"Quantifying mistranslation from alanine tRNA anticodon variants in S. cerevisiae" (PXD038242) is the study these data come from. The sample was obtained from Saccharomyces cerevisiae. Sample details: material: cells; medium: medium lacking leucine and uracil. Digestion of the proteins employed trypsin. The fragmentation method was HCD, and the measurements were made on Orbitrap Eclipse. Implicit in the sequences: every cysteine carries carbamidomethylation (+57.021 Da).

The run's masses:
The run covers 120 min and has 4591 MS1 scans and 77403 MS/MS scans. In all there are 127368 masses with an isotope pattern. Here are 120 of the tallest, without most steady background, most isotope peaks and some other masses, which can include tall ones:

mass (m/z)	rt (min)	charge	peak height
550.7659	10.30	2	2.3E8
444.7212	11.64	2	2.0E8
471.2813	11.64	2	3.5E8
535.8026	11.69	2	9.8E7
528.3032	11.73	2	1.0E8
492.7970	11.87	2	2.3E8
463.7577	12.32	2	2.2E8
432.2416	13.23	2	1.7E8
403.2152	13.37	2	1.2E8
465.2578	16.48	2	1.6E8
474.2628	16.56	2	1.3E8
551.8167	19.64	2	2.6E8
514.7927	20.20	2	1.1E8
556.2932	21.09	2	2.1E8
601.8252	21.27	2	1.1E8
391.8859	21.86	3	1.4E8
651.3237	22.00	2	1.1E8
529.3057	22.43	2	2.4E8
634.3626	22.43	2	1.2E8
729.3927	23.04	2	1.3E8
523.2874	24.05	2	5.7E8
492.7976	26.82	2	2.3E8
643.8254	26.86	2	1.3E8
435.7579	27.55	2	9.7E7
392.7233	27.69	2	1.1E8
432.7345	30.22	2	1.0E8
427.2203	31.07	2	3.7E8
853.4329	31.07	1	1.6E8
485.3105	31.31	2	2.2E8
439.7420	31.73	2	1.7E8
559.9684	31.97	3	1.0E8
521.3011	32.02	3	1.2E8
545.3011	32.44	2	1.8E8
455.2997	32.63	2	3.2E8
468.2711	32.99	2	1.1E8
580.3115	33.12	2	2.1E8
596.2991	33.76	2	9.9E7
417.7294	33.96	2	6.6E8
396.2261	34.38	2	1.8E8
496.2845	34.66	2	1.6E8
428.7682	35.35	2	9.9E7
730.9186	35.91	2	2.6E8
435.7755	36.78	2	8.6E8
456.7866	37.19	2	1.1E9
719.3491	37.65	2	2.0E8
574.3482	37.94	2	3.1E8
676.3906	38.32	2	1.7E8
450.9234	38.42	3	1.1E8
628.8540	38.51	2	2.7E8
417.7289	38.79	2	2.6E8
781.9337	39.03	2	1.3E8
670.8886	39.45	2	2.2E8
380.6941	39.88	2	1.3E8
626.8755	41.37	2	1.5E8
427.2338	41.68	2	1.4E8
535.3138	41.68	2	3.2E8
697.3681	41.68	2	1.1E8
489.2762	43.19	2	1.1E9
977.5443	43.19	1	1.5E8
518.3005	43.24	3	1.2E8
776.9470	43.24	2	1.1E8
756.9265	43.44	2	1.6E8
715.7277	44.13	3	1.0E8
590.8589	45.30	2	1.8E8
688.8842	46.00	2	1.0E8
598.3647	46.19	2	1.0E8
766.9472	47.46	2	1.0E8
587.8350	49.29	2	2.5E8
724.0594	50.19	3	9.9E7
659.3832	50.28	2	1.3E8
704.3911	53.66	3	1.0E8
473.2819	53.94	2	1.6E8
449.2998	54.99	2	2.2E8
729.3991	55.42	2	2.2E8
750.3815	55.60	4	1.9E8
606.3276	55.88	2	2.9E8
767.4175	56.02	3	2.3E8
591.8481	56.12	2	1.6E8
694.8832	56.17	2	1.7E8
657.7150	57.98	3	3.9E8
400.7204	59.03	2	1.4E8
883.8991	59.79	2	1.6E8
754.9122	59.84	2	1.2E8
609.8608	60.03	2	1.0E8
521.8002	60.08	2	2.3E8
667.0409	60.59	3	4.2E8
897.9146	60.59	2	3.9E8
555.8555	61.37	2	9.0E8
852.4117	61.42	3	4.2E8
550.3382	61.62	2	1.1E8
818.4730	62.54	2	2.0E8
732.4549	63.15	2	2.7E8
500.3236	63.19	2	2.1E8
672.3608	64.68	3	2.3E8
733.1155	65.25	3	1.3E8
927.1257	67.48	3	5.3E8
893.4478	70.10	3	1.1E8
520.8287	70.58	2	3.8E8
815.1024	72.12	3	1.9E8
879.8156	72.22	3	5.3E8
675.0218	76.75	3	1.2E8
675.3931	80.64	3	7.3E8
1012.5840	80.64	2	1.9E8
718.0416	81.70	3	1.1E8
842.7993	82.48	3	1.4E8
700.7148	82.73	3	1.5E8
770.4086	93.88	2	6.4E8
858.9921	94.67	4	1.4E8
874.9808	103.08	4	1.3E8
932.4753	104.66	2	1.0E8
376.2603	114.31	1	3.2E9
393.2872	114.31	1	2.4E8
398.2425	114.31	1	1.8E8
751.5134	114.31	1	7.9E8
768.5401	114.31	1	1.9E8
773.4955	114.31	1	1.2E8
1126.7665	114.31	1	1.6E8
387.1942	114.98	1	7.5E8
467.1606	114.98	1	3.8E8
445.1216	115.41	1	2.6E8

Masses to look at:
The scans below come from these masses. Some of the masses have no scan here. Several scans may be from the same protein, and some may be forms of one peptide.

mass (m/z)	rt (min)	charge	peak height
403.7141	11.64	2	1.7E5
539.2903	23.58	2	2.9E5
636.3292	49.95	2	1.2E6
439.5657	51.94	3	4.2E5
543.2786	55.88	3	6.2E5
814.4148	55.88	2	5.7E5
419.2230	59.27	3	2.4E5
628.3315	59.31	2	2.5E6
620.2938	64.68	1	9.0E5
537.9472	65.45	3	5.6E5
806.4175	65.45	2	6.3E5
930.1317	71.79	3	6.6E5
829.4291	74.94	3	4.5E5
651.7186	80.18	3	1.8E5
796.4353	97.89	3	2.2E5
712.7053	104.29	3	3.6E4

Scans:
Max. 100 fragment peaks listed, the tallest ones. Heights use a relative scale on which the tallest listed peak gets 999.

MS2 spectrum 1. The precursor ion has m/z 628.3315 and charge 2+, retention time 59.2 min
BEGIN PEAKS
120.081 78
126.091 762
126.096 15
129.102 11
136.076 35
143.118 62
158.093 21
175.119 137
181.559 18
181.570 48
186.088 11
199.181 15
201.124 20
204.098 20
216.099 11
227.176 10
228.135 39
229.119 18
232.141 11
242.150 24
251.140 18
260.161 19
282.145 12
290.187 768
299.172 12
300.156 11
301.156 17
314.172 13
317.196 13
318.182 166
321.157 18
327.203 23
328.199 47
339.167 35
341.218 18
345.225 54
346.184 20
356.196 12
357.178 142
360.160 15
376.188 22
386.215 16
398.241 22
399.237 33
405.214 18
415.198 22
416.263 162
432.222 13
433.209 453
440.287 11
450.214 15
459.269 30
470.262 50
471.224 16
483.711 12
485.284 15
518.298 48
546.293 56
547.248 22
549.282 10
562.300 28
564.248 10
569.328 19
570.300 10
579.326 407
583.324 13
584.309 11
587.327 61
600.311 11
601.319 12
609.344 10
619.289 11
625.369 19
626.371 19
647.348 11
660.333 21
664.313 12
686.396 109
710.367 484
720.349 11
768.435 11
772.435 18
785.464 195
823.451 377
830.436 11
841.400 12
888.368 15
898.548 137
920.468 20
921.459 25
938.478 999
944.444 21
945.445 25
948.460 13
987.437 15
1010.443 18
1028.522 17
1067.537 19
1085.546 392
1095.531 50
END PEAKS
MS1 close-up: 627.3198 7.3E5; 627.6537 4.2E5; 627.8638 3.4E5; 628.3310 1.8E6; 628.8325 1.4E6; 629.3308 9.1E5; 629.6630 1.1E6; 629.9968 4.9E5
Fragment ions:
y1	175.119
y2	345.225
y3	416.263
y4	579.326
y5	710.367
y6	823.451
y7	938.478
y8	1085.546
b2	318.182
b3	433.209
b4	546.293
b5(2+)	339.167
y1-17	158.093
y2-17	328.199
y3-17	399.237
y4-17	562.300
y7-18	920.468
y7-17	921.459
y8-18	1067.537
b2-17	301.156
b3-18	415.198
a1	143.118
a2	290.187
a3	405.214
a4	518.298
int(DL-28)	201.124
int(DL)	229.119
int(AK[Acetyl])	242.150
int(DLM)	360.160
int(FDL)	376.188
Imm-F	120.081
Imm-K(ac)-17	126.091
Imm-Y	136.076
Likeliest peptide: K[Acetyl]FDLMYAK[Acetyl]R [90%]

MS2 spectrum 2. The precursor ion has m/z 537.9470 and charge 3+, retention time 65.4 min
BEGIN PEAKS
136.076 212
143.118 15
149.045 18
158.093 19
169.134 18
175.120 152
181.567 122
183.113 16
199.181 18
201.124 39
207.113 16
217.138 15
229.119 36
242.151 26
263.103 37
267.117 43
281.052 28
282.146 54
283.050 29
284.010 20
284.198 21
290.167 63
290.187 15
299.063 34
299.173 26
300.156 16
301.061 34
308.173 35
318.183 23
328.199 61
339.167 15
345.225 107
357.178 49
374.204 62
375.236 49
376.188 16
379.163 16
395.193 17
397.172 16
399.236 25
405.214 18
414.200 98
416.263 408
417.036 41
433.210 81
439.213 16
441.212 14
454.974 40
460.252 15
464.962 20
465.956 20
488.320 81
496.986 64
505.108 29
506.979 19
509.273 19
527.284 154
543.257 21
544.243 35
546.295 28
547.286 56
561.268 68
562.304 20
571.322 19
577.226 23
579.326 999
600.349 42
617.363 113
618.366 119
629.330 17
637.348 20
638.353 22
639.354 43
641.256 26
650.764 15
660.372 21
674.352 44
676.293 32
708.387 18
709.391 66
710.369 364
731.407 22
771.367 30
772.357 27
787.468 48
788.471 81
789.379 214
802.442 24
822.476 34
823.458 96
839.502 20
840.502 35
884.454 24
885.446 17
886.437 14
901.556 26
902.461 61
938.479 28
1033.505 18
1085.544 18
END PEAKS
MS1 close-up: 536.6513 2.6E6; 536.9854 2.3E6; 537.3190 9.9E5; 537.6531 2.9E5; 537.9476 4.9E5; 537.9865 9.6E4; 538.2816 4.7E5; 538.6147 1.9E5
Against scan 1, this peptide measures about 356.17 Da heavier. The peaks in common include scan 1's y1, y2, y3, y4, y5, y6, y7 and y8. Moved by the same mass: scan 1's b2 to 674.352 (b5 here), b3 to 789.379 (b6 here), b4 to 902.461 (b7 here).
Fragment ions:
y1	175.120
y2	345.225
y3	416.263
y4	579.326
y4(2+)	290.167
y5	710.369
y6	823.458
y7	938.479
y8	1085.544
b2	229.119
b3	357.178
b4	527.284
b5	674.352
b6	789.379
b6(2+)	395.193
b7	902.461
b8	1033.505
y1-17	158.093
y2-17	328.199
y3-17	399.236
y4-17	562.304
b3-18	339.167
b4-18	509.273
b6-18	771.367
b6-17	772.357
b7-18	884.454
b7-17	885.446
a2	201.124
int(AK[Acetyl])	242.151
int(FD)	263.103
int(K[Acetyl]F-28)	290.187
int(QK[Acetyl])	299.173
int(K[Acetyl]F)	318.183
int(FDL)	376.188
int(YAK[Acetyl])	405.214
int(DQK[Acetyl])	414.200
int(K[Acetyl]FD)	433.210
int(K[Acetyl]FDL)	546.295
int(DQK[Acetyl]F)	561.268
Imm-Y	136.076
Imm-K(ac)	143.118
Likeliest peptide: IDQK[Acetyl]FDLMYAK[Acetyl]R [90%]

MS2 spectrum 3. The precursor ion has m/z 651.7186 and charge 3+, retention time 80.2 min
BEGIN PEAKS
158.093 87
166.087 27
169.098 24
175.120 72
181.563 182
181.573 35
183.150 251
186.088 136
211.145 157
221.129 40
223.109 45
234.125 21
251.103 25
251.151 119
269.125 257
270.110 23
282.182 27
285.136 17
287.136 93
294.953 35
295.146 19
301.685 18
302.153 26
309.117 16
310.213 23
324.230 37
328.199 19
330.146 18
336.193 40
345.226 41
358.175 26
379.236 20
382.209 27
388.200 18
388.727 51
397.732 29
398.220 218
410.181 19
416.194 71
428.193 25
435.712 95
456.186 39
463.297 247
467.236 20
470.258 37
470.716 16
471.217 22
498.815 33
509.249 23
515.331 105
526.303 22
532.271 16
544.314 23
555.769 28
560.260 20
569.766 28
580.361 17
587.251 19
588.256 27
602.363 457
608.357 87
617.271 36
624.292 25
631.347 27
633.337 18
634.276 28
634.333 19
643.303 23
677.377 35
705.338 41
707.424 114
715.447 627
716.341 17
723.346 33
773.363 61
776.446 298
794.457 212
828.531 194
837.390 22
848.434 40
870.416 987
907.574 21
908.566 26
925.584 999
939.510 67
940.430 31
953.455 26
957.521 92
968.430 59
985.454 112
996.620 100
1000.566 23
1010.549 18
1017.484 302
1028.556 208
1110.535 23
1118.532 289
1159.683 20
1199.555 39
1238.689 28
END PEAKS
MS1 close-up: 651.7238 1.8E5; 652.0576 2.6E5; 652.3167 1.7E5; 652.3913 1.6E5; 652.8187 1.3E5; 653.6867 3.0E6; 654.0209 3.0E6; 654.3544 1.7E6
Fragment ions:
y1	175.120
y2	345.226
y3	515.331
y4	602.363
y4(2+)	301.685
y5	715.447
y6	828.531
y7	925.584
y7(2+)	463.297
y8	996.620
y8(2+)	498.815
y9	1159.683
b2	251.151
b3	398.220
b5	608.357
b6	707.424
b7	794.457
b7(2+)	397.732
b8	957.521
b9	1028.556
b11	1238.689
y1-17	158.093
y2-17	328.199
y7-18	907.574
y7-17	908.566
b7-18	776.446
b7-18(2+)	388.727
b8-18	939.510
b8-18(2+)	470.258
b9-18	1010.549
a5	580.361
a9	1000.566
int(AP)	169.098
int(PL-28)	183.150
int(PL)	211.145
int(SY-28)	223.109
int(SY)	251.103
int(API)	282.182
int(HF)	285.136
int(PLV)	310.213
int(PIL)	324.230
int(PLVSYA)	631.347
Likeliest peptide: IHFPLVSYAPILSK[Acetyl]K[Acetyl]R [90%]

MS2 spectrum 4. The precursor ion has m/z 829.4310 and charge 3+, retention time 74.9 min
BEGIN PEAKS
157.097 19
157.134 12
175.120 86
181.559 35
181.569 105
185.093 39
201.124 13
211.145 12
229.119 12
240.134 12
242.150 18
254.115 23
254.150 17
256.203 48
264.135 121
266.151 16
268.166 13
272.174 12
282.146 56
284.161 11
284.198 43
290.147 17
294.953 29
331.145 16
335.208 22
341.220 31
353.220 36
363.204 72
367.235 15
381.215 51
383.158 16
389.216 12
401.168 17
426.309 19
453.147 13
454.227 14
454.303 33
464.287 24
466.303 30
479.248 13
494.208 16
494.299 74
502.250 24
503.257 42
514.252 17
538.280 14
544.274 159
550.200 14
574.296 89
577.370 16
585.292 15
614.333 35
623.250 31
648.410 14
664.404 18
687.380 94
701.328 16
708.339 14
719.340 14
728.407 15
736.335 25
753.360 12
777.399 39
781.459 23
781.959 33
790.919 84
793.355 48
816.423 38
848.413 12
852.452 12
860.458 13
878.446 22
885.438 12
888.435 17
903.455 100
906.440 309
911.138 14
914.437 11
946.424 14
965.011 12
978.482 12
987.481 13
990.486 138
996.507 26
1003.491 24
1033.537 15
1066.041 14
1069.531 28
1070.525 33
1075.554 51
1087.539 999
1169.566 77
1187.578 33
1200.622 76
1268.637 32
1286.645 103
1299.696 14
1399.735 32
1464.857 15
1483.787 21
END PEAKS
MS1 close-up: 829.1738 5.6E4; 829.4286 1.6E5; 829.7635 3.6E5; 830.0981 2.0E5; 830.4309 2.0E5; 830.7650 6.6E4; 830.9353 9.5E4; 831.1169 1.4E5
Fragment ions:
y1	175.120
y2	290.147
y3	389.216
y4	503.257
y5	574.296
y6	687.380
y7	816.423
y8	903.455
y9	990.486
y10	1087.539
y10(2+)	544.274
y11	1200.622
y12	1299.696
y14	1483.787
y15(2+)	790.919
b2	284.198
b3	341.220
b4	454.303
b5	614.333
b6	777.399
b7	906.440
b8	1003.491
b8(2+)	502.250
b10	1187.578
b11	1286.645
b12	1399.735
y8-18	885.438
y10-18	1069.531
b7-18	888.435
b10-18	1169.566
b10-18(2+)	585.292
b11-18	1268.637
a2	256.203
a4	426.309
a7	878.446
int(PS-28)	157.097
int(PS)	185.093
int(IP)	211.145
int(PPS-18)	264.135
int(PSV-18)	266.151
int(PPS)	282.146
int(PSV)	284.161
int(GIC)	331.145
int(PPSV)	381.215
int(PSSE)	401.168
int(CYE)	453.147
int(GICY)	494.208
int(PPSVI)	494.299
int(PSSEL)	514.252
int(CYEP)	550.200
Likeliest peptide: K[Acetyl]IGICYEPPSVIPSSELANVDR [99%]

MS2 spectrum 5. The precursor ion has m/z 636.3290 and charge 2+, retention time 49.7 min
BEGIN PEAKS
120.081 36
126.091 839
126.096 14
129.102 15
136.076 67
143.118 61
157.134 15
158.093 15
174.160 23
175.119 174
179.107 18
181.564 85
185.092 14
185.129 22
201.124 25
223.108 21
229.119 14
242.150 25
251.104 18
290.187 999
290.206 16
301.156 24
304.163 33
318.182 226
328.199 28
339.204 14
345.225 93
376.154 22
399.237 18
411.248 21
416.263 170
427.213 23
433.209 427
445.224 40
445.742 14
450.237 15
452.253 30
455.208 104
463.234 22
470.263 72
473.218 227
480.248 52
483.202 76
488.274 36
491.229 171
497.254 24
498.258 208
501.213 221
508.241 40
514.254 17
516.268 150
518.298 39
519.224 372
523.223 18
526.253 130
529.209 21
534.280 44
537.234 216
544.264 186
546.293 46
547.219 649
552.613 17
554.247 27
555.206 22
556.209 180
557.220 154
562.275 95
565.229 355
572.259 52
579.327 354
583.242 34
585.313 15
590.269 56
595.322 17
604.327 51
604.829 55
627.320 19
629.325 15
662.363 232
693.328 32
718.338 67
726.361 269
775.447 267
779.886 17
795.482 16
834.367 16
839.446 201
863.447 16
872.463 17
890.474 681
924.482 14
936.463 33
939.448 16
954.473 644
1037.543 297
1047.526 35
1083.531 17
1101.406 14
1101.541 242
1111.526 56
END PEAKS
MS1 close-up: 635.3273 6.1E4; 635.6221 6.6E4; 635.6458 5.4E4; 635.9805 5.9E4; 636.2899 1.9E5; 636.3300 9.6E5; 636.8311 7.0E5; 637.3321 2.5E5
Compared with scan 1, this peptide measures about 15.99 Da heavier. Shared peaks include scan 1's b2, b3, b4, y1, y2, y3 and y4. Shifted by that mass: that scan's y5 to 726.361, y6 to 839.446, y7 to 954.473, y8 to 1101.541.
Fragment ions:
y1	175.119
y2	345.225
y3	416.263
y4	579.327
y5	726.361
y6	839.446
y7	954.473
y8	1101.541
b2	318.182
b3	433.209
b4	546.293
b5	693.328
y1-17	158.093
y2-17	328.199
y3-17	399.237
y5-64	662.363
y6-64	775.447
y7-64	890.474
y7-18	936.463
y8-64	1037.543
y8-18	1083.531
b2-17	301.156
a1	143.118
a2	290.187
a4	518.298
p-64(2+)	604.327
p-18(2+)	627.320
int(DLM[Oxidation])	376.154
int(FDLM[Oxidation])	523.223
Imm-F	120.081
Imm-K(ac)-17	126.091
Imm-Y	136.076
p-64(2+) isotope	604.829
Likeliest peptide: K[Acetyl]FDLM[Oxidation]YAK[Acetyl]R [90%]

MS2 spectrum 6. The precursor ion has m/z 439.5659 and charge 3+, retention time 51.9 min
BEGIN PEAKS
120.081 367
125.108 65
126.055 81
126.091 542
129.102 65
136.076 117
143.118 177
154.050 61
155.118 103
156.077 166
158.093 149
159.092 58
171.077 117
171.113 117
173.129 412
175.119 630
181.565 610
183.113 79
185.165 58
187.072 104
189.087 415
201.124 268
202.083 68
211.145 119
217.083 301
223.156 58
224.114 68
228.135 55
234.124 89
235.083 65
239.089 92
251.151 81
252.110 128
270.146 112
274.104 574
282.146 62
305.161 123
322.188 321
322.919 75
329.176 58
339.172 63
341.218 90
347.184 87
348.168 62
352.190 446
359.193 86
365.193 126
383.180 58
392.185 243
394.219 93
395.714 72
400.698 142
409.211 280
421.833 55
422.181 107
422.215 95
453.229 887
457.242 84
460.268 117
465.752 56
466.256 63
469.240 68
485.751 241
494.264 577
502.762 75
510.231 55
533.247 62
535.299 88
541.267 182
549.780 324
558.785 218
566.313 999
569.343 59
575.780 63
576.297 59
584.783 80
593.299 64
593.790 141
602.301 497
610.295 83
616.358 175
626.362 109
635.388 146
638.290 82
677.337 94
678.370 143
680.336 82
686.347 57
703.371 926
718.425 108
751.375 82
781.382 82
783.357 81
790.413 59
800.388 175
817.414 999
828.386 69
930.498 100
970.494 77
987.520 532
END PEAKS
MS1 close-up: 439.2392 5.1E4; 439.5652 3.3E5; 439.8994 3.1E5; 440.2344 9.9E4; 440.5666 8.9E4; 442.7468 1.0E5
Fragment ions:
y1	175.119
y2	322.188
y3	453.229
y4	566.313
y5	703.371
y5(2+)	352.190
y6	817.414
y6(2+)	409.211
y7	930.498
y7(2+)	465.752
y8	987.520
y8(2+)	494.264
y9(2+)	558.785
y10(2+)	602.301
b2	201.124
b7	751.375
y1-17	158.093
y2-17	305.161
y5-17	686.347
y6-17	800.388
y6-17(2+)	400.698
y7-17(2+)	457.242
y8-17	970.494
y8-17(2+)	485.751
y9-18(2+)	549.780
y10-18(2+)	593.299
y10-17(2+)	593.790
b2-18	183.113
a2	173.129
int(GL-28)	143.118
int(GL)	171.113
int(EG)	187.072
int(SE-28)	189.087
int(SE)	217.083
int(HL-28)	223.156
int(NH-28)	224.114
int(LN)	228.135
int(HL)	251.151
int(NH)	252.110
int(SEG)	274.104
int(LNH)	365.193
int(GLNH)	422.215
Imm-F	120.081
y7(2+) isotope	466.256
Likeliest peptide: LSEGLNHLMFR [99%]

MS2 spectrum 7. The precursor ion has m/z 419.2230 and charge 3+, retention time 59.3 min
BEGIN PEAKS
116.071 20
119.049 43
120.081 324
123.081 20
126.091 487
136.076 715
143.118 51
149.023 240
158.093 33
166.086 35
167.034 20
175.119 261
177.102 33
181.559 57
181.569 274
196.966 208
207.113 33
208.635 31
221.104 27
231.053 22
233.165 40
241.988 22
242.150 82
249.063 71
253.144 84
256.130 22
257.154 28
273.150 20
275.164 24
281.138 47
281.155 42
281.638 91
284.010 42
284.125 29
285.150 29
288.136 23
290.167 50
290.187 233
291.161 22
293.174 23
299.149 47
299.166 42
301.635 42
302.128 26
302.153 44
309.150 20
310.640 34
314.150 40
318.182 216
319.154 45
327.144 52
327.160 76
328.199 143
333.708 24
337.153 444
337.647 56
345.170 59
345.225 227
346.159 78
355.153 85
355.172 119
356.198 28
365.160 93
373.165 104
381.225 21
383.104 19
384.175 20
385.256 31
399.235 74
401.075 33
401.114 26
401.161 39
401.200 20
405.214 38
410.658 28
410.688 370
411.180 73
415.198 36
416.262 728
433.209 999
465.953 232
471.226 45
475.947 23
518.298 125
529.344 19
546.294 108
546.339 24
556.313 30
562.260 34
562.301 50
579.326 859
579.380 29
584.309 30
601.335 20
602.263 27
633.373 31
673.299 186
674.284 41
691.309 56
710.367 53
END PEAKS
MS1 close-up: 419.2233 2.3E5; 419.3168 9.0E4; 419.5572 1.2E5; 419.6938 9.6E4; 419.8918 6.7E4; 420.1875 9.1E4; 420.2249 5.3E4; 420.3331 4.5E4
The same neutral mass as scan 1, in a different charge state and at about the same time. Shared peaks include that scan's b2, b3, b4, y1, y2, y3, y4 and y5.
Fragment ions:
y1	175.119
y2	345.225
y3	416.262
y3(2+)	208.635
y4	579.326
y4(2+)	290.167
y5	710.367
b2	318.182
b3	433.209
b4	546.294
y1-17	158.093
y2-17	328.199
y3-17	399.235
y4-17	562.301
b3-18	415.198
a1	143.118
a2	290.187
a3	405.214
a4	518.298
int(AK[Acetyl])	242.150
Imm-F	120.081
Imm-K(ac)-17	126.091
Imm-Y	136.076
Likeliest peptide: K[Acetyl]FDLMYAK[Acetyl]R [90%]

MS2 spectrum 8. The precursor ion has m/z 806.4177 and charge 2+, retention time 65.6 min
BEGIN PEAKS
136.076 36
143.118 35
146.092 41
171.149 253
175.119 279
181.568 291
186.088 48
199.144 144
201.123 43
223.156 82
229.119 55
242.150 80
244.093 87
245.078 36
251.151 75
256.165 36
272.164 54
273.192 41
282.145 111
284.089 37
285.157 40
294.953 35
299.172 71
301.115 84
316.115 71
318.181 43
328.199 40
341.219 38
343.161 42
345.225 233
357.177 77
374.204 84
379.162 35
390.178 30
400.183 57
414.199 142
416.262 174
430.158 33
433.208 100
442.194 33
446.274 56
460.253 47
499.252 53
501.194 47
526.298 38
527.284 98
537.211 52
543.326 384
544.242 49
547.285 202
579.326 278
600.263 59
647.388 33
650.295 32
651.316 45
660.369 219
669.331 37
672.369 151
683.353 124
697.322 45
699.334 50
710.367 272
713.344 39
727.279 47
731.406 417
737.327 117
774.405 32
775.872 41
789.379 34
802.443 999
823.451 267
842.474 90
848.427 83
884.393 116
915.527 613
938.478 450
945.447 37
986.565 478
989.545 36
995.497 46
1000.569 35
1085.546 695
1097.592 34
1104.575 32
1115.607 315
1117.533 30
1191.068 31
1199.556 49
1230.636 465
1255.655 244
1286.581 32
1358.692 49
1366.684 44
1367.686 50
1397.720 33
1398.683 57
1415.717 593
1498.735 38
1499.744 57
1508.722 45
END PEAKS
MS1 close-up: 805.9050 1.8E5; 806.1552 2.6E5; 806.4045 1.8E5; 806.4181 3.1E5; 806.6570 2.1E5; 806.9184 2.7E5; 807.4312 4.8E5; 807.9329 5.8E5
Same neutral mass as scan 2, in a different charge state and at about the same time. The peaks in common include scan 2's y1, y2, y3, y4, y5, y6, y7 and y8.
Fragment ions:
y1	175.119
y2	345.225
y3	416.262
y4	579.326
y5	710.367
y6	823.451
y7	938.478
y8	1085.546
y9	1255.655
y11	1498.735
b2	229.119
b3	357.177
b4	527.284
b6	789.379
y2-17	328.199
y10-17	1366.684
y10-18(2+)	683.353
a2	201.123
int(DQK[Acetyl])	414.199
int(K[Acetyl]FD)	433.208
Imm-Y	136.076
Imm-K(ac)	143.118
y10-17 isotope	1367.686
y11 isotope	1499.744
Likeliest peptide: IDQK[Acetyl]FDLMYAK[Acetyl]R [90%]

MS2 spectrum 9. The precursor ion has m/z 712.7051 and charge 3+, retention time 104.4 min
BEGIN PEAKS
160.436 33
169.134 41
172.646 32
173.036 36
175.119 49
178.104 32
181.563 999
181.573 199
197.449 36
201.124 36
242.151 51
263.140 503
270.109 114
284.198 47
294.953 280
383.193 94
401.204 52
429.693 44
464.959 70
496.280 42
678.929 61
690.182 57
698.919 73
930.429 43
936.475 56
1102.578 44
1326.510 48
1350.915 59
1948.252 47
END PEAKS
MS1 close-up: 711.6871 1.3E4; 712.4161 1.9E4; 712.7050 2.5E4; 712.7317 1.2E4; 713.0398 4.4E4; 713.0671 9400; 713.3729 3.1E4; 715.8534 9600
Fragment ions: no assignments
Likeliest peptide: unidentified

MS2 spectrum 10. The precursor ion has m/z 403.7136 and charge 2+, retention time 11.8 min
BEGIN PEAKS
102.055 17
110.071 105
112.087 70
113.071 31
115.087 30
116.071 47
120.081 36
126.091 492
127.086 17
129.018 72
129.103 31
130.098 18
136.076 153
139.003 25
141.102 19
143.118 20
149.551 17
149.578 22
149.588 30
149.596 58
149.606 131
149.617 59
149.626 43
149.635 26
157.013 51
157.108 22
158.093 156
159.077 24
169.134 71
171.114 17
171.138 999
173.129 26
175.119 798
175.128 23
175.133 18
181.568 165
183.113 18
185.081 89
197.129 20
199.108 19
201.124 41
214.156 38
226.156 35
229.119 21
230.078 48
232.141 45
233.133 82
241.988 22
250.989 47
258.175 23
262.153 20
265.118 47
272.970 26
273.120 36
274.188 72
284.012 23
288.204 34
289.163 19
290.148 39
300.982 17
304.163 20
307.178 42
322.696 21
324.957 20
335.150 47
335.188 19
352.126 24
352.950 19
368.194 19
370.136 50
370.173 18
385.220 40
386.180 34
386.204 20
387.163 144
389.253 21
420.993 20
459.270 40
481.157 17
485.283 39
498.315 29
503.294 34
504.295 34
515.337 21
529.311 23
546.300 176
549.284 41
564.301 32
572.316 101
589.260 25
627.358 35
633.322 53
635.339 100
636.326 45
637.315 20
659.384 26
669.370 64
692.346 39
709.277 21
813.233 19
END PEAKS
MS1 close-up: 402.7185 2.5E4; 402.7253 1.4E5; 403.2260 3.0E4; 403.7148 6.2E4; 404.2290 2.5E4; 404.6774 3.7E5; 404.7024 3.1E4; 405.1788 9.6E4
Fragment ions: no assignments
Likeliest peptide: unassigned

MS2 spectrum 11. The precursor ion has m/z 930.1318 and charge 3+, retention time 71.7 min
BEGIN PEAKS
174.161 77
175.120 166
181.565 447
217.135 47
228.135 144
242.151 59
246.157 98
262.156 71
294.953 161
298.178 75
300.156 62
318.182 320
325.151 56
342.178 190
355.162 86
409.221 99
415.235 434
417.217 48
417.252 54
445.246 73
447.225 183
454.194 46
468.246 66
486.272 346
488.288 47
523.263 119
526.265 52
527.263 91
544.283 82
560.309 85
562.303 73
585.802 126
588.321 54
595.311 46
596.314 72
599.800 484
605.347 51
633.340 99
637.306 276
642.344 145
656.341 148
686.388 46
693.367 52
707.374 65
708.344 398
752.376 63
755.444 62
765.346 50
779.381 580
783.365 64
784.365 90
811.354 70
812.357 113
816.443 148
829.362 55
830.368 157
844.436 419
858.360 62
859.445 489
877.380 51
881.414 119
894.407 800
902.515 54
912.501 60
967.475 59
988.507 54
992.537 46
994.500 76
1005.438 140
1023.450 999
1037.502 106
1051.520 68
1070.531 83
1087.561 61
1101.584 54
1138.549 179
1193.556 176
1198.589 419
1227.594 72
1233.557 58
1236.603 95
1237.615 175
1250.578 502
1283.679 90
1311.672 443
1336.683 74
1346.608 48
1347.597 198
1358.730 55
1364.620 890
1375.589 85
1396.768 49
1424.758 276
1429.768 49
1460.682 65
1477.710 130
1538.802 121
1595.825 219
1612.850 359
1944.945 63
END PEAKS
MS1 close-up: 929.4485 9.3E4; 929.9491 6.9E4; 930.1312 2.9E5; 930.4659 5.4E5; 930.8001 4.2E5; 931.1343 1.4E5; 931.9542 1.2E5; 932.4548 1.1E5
Fragment ions:
y1	175.120
y2	246.157
y3	409.221
y4	523.263
y5	637.306
y6	708.344
y7	779.381
y8	894.407
y9	1023.450
y10	1193.556
y11	1250.578
y12	1364.620
y13	1477.710
y17	1944.945
b2	318.182
b3	447.225
b4	560.309
b5	707.374
b6	844.436
b8	1070.531
b9	1198.589
b9(2+)	599.800
b10	1311.672
b10(2+)	656.341
b11	1424.758
b12	1538.802
b13	1595.825
y8-17	877.380
y9-18	1005.438
y11-17	1233.557
y12-18	1346.608
y12-17	1347.597
y13-17	1460.682
y21-17(2+)	1227.594
a6	816.443
a10	1283.679
a11	1396.768
int(IN)	228.135
int(QL)	242.151
int(K[Acetyl]E)	300.156
int(NGK[Acetyl])	342.178
int(PEQ)	355.162
int(PEQL)	468.246
int(ELFH)	527.263
Likeliest peptide: FK[Acetyl]ELFHPEQLINGK[Acetyl]EDAANNYAR [90%]

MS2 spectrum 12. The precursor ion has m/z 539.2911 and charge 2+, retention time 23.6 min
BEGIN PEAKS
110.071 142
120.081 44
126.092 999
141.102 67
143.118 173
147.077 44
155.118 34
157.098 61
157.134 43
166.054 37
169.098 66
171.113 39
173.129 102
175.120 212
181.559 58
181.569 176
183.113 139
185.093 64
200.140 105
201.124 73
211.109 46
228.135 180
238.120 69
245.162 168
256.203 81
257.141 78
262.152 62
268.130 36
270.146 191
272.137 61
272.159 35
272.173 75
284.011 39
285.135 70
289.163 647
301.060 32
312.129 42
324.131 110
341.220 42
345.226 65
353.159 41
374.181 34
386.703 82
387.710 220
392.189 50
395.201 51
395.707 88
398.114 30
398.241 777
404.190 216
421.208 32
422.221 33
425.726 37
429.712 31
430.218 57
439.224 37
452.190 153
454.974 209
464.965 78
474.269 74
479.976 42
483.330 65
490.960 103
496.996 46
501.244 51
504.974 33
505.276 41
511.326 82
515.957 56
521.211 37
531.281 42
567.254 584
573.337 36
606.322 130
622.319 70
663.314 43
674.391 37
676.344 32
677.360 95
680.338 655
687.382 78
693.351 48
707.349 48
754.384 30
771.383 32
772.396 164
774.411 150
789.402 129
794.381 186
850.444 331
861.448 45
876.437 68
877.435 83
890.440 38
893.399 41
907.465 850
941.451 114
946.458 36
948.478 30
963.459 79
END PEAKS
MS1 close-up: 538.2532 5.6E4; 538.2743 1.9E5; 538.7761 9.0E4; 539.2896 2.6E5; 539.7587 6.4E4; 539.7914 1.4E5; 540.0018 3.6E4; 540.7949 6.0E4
Fragment ions:
y1	175.120
y2	289.163
y3	404.190
y4	567.254
y5	680.338
y6	850.444
y6(2+)	425.726
y7	907.465
b2	228.135
b3	398.241
b4	511.326
b5	674.391
y2-17	272.137
y5-17	663.314
y7-17	890.440
b2-17	211.109
b6-17	772.396
b6-17(2+)	386.703
a1	143.118
a2	200.140
a4	483.330
int(GK[Acetyl]L)	341.220
Imm-K(ac)-17	126.092
Likeliest peptide: K[Acetyl]GK[Acetyl]LYDNR [85%]

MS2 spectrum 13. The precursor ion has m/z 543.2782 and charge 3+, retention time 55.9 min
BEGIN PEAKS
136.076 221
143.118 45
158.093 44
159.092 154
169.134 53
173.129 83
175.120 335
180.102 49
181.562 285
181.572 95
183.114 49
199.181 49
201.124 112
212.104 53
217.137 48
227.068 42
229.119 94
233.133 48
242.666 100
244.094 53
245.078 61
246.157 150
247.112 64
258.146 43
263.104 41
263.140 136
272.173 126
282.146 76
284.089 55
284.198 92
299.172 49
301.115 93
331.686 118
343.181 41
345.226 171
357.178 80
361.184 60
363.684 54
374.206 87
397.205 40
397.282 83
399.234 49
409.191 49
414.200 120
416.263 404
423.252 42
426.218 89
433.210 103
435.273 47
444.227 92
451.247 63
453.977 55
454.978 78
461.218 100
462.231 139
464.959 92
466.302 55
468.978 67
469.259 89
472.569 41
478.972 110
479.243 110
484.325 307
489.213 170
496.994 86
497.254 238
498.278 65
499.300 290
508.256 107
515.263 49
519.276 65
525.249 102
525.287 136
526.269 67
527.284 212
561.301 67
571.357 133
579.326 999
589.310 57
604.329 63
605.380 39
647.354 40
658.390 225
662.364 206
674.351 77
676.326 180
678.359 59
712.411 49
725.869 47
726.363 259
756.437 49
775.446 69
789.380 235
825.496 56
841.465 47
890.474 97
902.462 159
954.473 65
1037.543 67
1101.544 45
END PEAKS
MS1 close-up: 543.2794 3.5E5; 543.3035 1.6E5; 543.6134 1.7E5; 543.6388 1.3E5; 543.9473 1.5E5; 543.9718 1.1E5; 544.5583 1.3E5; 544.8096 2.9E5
Compared with scan 8, the neutral mass is about 15.99 Da heavier. Shared peaks include scan 8's b2, b3, b4, b6, y1, y2, y3 and y4. Moved by the same mass: scan 8's y5 to 726.363, y7 to 954.473, y8 to 1101.544.
Fragment ions:
y1	175.120
y2	345.226
y3	416.263
y4	579.326
y5	726.363
y5(2+)	363.684
y7	954.473
y8	1101.544
b2	229.119
b3	357.178
b4	527.284
b5	674.351
b6	789.380
b7	902.462
b8(2+)	525.249
y1-17	158.093
y3-17	399.234
y5-64	662.364
y5-64(2+)	331.686
y6-64	775.446
y7-64	890.474
y8-64	1037.543
a2	201.124
int(DQK[Acetyl])	414.200
int(K[Acetyl]FD)	433.210
Imm-Y	136.076
Imm-K(ac)	143.118
Likeliest peptide: IDQK[Acetyl]FDLM[Oxidation]YAK[Acetyl]R [90%]

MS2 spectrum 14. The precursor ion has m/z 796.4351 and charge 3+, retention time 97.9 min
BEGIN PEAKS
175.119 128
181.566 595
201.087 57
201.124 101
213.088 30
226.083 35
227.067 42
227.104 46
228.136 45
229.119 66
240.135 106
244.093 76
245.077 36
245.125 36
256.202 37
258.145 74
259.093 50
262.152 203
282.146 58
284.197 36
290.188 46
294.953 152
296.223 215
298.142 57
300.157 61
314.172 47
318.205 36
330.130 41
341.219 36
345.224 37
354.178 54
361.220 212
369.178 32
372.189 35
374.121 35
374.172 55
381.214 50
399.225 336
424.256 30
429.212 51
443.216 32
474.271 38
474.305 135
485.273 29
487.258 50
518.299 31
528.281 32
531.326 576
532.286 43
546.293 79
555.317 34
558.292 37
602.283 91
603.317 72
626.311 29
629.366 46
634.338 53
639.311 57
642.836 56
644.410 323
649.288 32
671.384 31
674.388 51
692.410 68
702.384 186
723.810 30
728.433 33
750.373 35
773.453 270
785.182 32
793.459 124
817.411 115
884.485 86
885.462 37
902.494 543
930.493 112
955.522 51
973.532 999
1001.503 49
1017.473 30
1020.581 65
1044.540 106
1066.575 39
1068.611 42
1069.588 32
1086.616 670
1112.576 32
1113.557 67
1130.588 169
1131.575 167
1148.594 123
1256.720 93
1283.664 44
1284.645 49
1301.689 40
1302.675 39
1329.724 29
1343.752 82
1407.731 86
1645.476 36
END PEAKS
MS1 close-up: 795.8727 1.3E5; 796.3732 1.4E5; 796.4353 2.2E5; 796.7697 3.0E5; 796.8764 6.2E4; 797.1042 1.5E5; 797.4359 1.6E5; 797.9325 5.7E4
Fragment ions:
y1	175.119
y2	262.152
y3	361.220
y4	474.305
y5	531.326
y6	644.410
y7	773.453
y8	902.494
y9	973.532
y10	1086.616
y11	1256.720
y12	1343.752
b2	229.119
b3	399.225
b4	546.293
b5	603.317
b6	702.384
b7	817.411
b8	930.493
b9	1044.540
b10	1131.575
y2-17	245.125
y8-18	884.485
y8-17	885.462
y9-18	955.522
y10-18	1068.611
y10-17	1069.588
b3-18	381.214
b4-18	528.281
b10-18	1113.557
b11-18	1283.664
b11-17	1284.645
a2	201.124
a4	518.299
a6	674.388
int(AE)	201.087
int(LN)	228.136
int(SK[Acetyl]-18)	240.135
int(K[Acetyl]L-28)	256.202
int(SK[Acetyl])	258.145
int(EE)	259.093
int(EK[Acetyl]-18)	282.146
int(K[Acetyl]L)	284.197
int(EK[Acetyl])	300.157
int(LAE)	314.172
int(AEE)	330.130
int(NSK[Acetyl]-18)	354.178
int(NSK[Acetyl])	372.189
int(LAEE)	443.216
int(K[Acetyl]FGV)	474.271
int(LNSK[Acetyl])	485.273
Likeliest peptide: VEK[Acetyl]FGVDLNSK[Acetyl]LAEELGLVSR [90%]

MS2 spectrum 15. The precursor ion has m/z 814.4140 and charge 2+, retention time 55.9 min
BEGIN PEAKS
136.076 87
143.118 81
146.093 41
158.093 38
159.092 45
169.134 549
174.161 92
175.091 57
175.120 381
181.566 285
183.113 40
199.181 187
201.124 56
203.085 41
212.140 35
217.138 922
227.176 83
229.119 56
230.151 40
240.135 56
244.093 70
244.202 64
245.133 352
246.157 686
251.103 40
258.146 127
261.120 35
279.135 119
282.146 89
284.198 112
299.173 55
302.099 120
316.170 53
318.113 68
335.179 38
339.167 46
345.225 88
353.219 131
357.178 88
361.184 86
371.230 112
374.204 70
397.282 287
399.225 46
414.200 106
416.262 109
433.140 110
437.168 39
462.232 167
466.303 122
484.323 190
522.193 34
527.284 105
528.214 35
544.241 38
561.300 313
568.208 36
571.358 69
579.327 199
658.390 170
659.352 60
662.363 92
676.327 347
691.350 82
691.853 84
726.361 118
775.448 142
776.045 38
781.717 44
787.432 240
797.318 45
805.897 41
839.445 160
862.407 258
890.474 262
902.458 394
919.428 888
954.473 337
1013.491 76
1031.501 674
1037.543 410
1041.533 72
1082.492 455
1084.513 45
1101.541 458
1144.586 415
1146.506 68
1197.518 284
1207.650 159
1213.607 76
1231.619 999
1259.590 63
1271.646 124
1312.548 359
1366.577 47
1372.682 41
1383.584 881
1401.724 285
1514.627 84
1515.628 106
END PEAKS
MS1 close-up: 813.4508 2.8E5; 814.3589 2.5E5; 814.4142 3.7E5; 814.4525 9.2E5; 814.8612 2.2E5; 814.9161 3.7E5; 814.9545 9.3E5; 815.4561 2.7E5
The same neutral mass as scan 13, in a different charge state and at about the same time. Recurring here: that scan's b7, y1, y2, y3, y4, y5, y7 and y8.
Fragment ions:
y1	175.120
y2	345.225
y3	416.262
y4	579.327
y5	726.361
y6	839.445
y7	954.473
y8	1101.541
y9	1271.646
b2	229.119
b3	357.178
b4	527.284
b7	902.458
y1-17	158.093
y5-64	662.363
y6-64	775.448
y7-64	890.474
y8-64	1037.543
y8-17	1084.513
y9-64	1207.650
y10-18(2+)	691.350
b3-18	339.167
a2	201.124
p-17(2+)	805.897
int(DQK[Acetyl])	414.200
Imm-Y	136.076
Imm-K(ac)	143.118
y10-18(2+) isotope	691.853
Likeliest peptide: IDQK[Acetyl]FDLM[Oxidation]YAK[Acetyl]R [90%]

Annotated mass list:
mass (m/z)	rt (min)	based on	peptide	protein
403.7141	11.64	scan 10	unknown	-
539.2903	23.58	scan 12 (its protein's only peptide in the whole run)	K[Acetyl]GK[Acetyl]LYDNR	AVT5 (rests on one peptide)
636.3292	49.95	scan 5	K[Acetyl]FDLM[Oxidation]YAK[Acetyl]R	TUB3 (or a close relative)
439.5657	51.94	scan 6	LSEGLNHLMFR	RSC4
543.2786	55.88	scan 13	IDQK[Acetyl]FDLM[Oxidation]YAK[Acetyl]R	TUB3
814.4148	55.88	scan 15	IDQK[Acetyl]FDLM[Oxidation]YAK[Acetyl]R	TUB3
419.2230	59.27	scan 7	K[Acetyl]FDLMYAK[Acetyl]R	TUB3 (or a close relative)
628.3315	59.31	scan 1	K[Acetyl]FDLMYAK[Acetyl]R	TUB3 (or a close relative)
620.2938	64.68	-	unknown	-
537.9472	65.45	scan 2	IDQK[Acetyl]FDLMYAK[Acetyl]R	TUB3
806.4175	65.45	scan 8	IDQK[Acetyl]FDLMYAK[Acetyl]R	TUB3
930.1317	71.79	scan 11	FK[Acetyl]ELFHPEQLINGK[Acetyl]EDAANNYAR	TUB3
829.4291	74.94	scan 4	K[Acetyl]IGICYEPPSVIPSSELANVDR	TUB3
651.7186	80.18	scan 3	IHFPLVSYAPILSK[Acetyl]K[Acetyl]R	TUB3
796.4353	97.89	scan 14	VEK[Acetyl]FGVDLNSK[Acetyl]LAEELGLVSR	THO1
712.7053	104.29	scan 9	unknown	-

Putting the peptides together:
- Scans 1, 2, 3, 4, 5, 7, 8, 11, 13 and 15: 5 peptides of Tubulin alpha-3 chain (TUB3, P09734). These scans cover residues 84-106, 266-281, 353-374 and 392-403 of its 445 residues. 1 of the peptides could also come from a close relative.